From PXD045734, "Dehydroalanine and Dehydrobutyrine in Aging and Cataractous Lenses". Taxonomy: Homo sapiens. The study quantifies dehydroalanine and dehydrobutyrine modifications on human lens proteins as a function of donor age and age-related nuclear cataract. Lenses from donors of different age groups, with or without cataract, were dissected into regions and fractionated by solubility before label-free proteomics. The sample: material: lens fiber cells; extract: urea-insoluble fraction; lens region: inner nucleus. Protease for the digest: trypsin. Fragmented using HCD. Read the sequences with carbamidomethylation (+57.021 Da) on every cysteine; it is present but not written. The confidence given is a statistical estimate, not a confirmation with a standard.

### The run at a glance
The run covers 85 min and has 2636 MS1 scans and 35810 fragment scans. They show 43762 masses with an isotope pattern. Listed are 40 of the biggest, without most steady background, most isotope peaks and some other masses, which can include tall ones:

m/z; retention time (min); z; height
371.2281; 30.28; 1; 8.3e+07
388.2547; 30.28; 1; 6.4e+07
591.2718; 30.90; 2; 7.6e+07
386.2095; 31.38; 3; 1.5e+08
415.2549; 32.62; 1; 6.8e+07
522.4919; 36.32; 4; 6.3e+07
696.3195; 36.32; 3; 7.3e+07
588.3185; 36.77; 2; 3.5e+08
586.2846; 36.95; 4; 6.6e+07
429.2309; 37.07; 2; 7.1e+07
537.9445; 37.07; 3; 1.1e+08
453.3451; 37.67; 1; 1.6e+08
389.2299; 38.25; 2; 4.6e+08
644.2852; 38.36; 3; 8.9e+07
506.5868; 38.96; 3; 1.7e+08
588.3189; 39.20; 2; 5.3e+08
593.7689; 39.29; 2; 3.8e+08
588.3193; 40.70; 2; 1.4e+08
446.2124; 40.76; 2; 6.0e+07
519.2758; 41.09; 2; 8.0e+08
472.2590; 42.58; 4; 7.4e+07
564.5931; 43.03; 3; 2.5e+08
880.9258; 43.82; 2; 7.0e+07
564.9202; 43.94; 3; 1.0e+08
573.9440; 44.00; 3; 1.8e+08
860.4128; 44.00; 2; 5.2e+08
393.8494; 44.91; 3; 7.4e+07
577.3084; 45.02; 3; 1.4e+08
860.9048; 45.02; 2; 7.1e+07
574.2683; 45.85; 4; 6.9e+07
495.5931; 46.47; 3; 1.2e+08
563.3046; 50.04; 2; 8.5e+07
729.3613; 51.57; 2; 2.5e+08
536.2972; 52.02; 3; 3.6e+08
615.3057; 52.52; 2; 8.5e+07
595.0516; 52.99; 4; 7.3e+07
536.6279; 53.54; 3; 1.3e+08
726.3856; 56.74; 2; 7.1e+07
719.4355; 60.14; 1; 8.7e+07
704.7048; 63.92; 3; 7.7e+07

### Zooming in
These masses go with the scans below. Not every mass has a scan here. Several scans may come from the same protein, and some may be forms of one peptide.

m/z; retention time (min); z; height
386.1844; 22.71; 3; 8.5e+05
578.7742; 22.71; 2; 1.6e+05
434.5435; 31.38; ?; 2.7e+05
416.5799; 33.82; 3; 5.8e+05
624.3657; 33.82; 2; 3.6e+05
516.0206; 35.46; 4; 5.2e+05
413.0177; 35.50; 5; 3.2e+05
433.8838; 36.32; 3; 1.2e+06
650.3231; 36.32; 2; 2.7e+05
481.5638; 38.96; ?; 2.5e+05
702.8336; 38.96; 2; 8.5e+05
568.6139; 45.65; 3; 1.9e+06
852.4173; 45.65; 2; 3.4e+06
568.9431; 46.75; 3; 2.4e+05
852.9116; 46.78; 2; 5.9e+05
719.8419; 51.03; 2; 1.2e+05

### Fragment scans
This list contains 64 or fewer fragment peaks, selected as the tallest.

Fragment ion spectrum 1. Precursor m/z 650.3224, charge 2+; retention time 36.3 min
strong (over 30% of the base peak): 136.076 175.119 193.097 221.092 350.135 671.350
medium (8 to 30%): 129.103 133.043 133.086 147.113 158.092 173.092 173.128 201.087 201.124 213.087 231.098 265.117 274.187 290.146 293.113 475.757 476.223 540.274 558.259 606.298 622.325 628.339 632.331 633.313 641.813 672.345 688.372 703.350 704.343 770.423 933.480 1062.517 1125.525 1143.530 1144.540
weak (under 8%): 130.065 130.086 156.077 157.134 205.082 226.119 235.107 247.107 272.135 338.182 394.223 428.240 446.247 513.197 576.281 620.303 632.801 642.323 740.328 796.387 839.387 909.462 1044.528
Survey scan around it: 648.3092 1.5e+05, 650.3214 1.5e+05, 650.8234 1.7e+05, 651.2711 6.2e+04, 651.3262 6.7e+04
What each peak is: 175.12 [y1]; 290.15 [y2]; 446.25 [y3]; 688.37 [y5]; 394.22 [y6++]; 475.76 [y7++]; 540.27 [y8++]; 221.09 [b2]; 350.14 [b3]; 513.20 [b4]; 1125.53 [b9]; 158.09 [y1-NH3]; 272.14 [y2-H2O]; 428.24 [y3-H2O]; 558.26 [y4-NH3]; 671.35 [y5-NH3]; 770.42 [y6-NH3]; 933.48 [y7-NH3]; 1062.52 [y8-NH3]; 193.10 [a2]; 641.81 [precursor-NH3++]; 265.12 [internal YQ(deam)-CO]; 293.11 [internal YQ(deam)]; 136.08 [imm. Y]
Top hit: GYQ(deam)YVLERDR (99%)

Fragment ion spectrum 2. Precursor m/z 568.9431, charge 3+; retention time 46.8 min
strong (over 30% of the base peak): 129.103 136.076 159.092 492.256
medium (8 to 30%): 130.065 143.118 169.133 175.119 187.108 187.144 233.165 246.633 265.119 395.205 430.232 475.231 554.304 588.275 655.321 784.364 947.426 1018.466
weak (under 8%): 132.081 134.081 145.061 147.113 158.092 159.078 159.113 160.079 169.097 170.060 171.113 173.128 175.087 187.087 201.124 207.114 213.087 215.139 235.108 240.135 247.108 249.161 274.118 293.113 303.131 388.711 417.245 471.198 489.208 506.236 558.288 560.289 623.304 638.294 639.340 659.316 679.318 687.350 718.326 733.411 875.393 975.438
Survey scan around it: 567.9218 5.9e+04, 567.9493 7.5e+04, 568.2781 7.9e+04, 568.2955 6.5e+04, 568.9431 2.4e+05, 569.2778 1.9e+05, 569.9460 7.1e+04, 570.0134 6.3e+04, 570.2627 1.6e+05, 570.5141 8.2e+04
What each peak is: 175.12 [y1]; 395.21 [y3]; 492.26 [y4]; 246.63 [y4++]; 655.32 [y5]; 784.36 [y6]; 947.43 [y7]; 1018.47 [y8]; 187.11 [b2]; 588.28 [b6]; 687.35 [b7]; 158.09 [y1-NH3]; 475.23 [y4-NH3]; 638.29 [y5-NH3]; 679.32 [y11-NH3++]; 169.10 [b2-H2O]; 159.11 [a2]; 143.12 [internal VA-CO]; 145.06 [internal SG]; 171.11 [internal VA]; 207.11 [internal AY-CO]; 235.11 [internal AY]; 265.12 [internal YQ(deam)-CO]; 293.11 [internal YQ(deam)]; 303.13 [internal SSGA]; 136.08 [imm. Y]; 159.09 [imm. W]
Top hit: VSSGAWVAYQ(deam)YPGYR (99%)

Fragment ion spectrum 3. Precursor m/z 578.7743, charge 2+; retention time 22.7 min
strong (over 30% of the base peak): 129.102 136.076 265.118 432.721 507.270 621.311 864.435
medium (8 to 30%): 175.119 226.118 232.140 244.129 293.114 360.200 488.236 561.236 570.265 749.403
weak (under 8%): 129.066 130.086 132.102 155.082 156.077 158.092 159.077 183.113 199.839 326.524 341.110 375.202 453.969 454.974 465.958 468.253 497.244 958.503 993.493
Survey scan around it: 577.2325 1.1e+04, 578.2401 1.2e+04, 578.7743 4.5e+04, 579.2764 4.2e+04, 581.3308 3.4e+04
What each peak is: 175.12 [y1]; 232.14 [y2]; 360.20 [y3]; 507.27 [y4]; 621.31 [y5]; 749.40 [y6]; 375.20 [y6++]; 864.44 [y7]; 432.72 [y7++]; 497.24 [y8++]; 293.11 [b2]; 158.09 [y1-NH3]; 488.24 [y8-H2O++]; 265.12 [a2]; 570.27 [precursor-NH3++]; 244.13 [internal DK]; 136.08 [imm. Y]
Top hit: YEDKNFQGR (99%)

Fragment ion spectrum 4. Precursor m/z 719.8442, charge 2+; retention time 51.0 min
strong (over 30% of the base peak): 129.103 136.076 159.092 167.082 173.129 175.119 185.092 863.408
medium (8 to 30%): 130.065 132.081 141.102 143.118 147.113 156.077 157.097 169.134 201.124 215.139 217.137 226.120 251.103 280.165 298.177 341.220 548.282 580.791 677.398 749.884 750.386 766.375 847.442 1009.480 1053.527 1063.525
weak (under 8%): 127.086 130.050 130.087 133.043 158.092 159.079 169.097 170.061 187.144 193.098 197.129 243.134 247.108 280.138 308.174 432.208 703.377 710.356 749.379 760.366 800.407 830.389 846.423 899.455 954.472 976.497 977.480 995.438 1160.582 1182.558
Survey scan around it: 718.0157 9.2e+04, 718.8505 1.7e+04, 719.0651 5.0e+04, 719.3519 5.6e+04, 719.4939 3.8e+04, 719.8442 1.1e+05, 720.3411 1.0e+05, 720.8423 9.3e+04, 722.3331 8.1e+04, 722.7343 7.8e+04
What each peak is: 147.11 [y1]; 548.28 [y5]; 863.41 [y8]; 432.21 [y8++]; 976.50 [y9]; 1063.53 [y10]; 1160.58 [y11]; 580.79 [y11++]; 129.10 [y1-H2O]; 130.09 [y1-NH3]; 251.10 [a2]; 280.17 [internal PSL-H2O]; 298.18 [internal PSL]; 136.08 [imm. Y]; 159.09 [imm. W]
Top hit: DYPSLPSMGWASK (99%)

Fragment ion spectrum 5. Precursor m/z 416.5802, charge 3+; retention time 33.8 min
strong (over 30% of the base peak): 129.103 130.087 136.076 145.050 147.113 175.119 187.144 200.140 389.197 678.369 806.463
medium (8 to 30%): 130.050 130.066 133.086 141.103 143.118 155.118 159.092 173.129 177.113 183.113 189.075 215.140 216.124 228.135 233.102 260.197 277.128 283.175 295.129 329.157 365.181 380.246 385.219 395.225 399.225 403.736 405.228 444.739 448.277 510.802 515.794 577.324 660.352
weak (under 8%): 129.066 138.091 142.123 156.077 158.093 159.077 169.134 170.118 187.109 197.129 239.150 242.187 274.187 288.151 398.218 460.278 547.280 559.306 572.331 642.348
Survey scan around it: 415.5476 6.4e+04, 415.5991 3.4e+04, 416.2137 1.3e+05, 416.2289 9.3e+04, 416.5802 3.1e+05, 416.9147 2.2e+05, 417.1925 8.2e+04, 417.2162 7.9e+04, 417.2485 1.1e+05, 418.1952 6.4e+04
What each peak is: 147.11 [y1]; 260.20 [y2]; 448.28 [y4]; 577.32 [y5]; 678.37 [y6]; 806.46 [y7]; 403.74 [y7++]; 460.28 [y8++]; 510.80 [y9++]; 228.14 [b2]; 129.10 [y1-H2O]; 130.09 [y1-NH3]; 242.19 [y2-H2O]; 559.31 [y5-H2O]; 660.35 [y6-H2O]; 395.23 [y7-NH3++]; 200.14 [a2]
Top hit: NLTIKTESTLK (99%)

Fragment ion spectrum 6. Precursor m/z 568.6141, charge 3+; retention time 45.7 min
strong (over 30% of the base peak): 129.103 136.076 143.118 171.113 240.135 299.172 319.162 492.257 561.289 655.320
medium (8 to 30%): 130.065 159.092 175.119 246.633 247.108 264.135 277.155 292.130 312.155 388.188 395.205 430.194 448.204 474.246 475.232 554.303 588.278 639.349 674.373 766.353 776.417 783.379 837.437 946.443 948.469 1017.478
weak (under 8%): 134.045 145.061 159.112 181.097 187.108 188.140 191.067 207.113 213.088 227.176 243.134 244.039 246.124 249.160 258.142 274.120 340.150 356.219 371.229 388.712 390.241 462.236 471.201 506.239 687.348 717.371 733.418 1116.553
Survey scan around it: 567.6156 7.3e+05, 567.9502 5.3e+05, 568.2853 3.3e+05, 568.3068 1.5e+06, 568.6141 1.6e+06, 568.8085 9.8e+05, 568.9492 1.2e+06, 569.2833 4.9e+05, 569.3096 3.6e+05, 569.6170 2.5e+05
Relative to scan 2, the neutral mass is about 0.99 Da lighter. Shared peaks include scan 2's b2, b6, b7, y1, y3, y4, y4++ and y5. Moved by the same mass: that scan's y6 to 783.38, y7 to 946.44, y8 to 1017.48.
What each peak is: 175.12 [y1]; 395.21 [y3]; 492.26 [y4]; 246.63 [y4++]; 655.32 [y5]; 783.38 [y6]; 946.44 [y7]; 1017.48 [y8]; 1116.55 [y9]; 187.11 [b2]; 588.28 [b6]; 687.35 [b7]; 474.25 [y4-H2O]; 475.23 [y4-NH3]; 766.35 [y6-NH3]; 159.11 [a2]; 462.24 [internal VAYQ]; 136.08 [imm. Y]; 159.09 [imm. W]
Top hit: VSSGAWVAYQYPGYR (99%)

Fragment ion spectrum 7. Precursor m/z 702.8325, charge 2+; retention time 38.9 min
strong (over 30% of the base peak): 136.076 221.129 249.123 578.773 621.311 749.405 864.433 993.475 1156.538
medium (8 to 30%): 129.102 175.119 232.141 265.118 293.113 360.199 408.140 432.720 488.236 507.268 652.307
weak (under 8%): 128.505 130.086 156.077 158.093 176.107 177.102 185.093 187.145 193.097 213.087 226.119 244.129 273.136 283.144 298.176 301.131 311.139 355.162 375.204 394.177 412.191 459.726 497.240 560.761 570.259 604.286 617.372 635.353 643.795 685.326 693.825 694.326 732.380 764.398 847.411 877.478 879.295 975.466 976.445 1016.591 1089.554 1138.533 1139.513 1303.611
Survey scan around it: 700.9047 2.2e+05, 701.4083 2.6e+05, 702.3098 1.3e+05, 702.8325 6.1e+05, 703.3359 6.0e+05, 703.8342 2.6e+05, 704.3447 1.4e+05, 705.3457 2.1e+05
Relative to scan 3, this peptide measures about 248.12 Da heavier. Recurring here: that scan's y3, y4, y5, y6, y6++, y7, y7++ and y8++.
What each peak is: 175.12 [y1]; 232.14 [y2]; 360.20 [y3]; 507.27 [y4]; 621.31 [y5]; 749.41 [y6]; 375.20 [y6++]; 864.43 [y7]; 432.72 [y7++]; 993.48 [y8]; 497.24 [y8++]; 1156.54 [y9]; 578.77 [y9++]; 1303.61 [y10]; 652.31 [y10++]; 249.12 [b2]; 412.19 [b3]; 158.09 [y1-NH3]; 604.29 [y5-NH3]; 732.38 [y6-NH3]; 847.41 [y7-NH3]; 975.47 [y8-H2O]; 976.45 [y8-NH3]; 488.24 [y8-H2O++]; 1138.53 [y9-H2O]; 1139.51 [y9-NH3]; 570.26 [y9-NH3++]; 643.80 [y10-NH3++]; 394.18 [b3-H2O]; 221.13 [a2]; 693.83 [precursor-H2O++]; 244.13 [internal DK]; 265.12 [internal YE-CO]; 283.14 [internal FY-CO]; 293.11 [internal YE]; 311.14 [internal FY]; 408.14 [internal YED]; 136.08 [imm. Y]; 694.33 [precursor-H2O++ M+1]
Top hit: TFYEDKNFQGR (99%)

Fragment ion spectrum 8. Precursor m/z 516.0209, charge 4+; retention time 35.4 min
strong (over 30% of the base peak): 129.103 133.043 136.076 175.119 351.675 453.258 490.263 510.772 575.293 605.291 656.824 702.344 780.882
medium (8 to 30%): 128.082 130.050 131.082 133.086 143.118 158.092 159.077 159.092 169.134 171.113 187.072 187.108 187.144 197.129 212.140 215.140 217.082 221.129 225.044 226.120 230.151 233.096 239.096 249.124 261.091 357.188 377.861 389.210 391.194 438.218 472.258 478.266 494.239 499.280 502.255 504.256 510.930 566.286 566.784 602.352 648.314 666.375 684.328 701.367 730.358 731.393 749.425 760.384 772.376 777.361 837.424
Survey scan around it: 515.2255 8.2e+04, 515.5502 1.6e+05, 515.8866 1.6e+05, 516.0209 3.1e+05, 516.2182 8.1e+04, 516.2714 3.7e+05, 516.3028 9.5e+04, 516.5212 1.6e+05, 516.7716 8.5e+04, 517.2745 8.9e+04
What each peak is: 175.12 [y1]; 389.21 [y6++]; 453.26 [y7++]; 510.77 [y8++]; 575.29 [y9++]; 656.82 [y10++]; 438.22 [y10+++]; 730.36 [y11++]; 780.88 [y12++]; 159.08 [b2]; 602.35 [b6]; 749.43 [b7]; 158.09 [y1-NH3]; 499.28 [y4-NH3]; 760.38 [y6-NH3]; 502.26 [y8-NH3++]; 566.29 [y9-H2O++]; 566.78 [y9-NH3++]; 648.31 [y10-NH3++]; 772.38 [y12-NH3++]; 131.08 [a2]; 187.14 [internal IT-CO]; 197.13 [internal IT-H2O]; 212.14 [internal TK-H2O]; 215.14 [internal IT]; 221.13 [internal TF-CO]; 230.15 [internal TK]; 249.12 [internal TF]; 136.08 [imm. Y]
Top hit: TGTKITFYEDKNFQGRR (99%)

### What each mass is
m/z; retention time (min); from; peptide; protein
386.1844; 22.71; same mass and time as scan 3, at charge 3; YEDKNFQGR; CRYGS
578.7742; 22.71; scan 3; YEDKNFQGR; CRYGS
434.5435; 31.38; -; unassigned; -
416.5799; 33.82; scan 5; NLTIKTESTLK; FABP5 (or a close relative)
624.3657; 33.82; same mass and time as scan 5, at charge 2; NLTIKTESTLK; FABP5 (or a close relative)
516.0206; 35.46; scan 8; TGTKITFYEDKNFQGRR; CRYGS
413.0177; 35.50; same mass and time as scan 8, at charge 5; TGTKITFYEDKNFQGRR; CRYGS
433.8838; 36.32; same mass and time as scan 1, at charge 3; GYQ(deam)YVLERDR; CRYBA2
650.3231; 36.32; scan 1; GYQ(deam)YVLERDR; CRYBA2
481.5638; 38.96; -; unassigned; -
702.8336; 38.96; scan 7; TFYEDKNFQGR; CRYGS
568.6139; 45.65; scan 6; VSSGAWVAYQYPGYR; CRYBA2
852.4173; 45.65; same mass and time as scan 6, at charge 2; VSSGAWVAYQYPGYR; CRYBA2
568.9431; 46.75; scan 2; VSSGAWVAYQ(deam)YPGYR; CRYBA2
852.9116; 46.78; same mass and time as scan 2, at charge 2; VSSGAWVAYQ(deam)YPGYR; CRYBA2
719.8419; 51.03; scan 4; DYPSLPSMGWASK; CRYBA2

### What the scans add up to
- Scans 1, 2, 4 and 6: 3 peptides of Beta-crystallin A2 (CRYBA2, P53672). These scans cover residues 126-138 and 145-169 of its 197 residues.
- Scans 3, 7 and 8: 3 peptides of Gamma-crystallin S (CRYGS, P22914). These scans cover residues 4-20 of its 178 residues.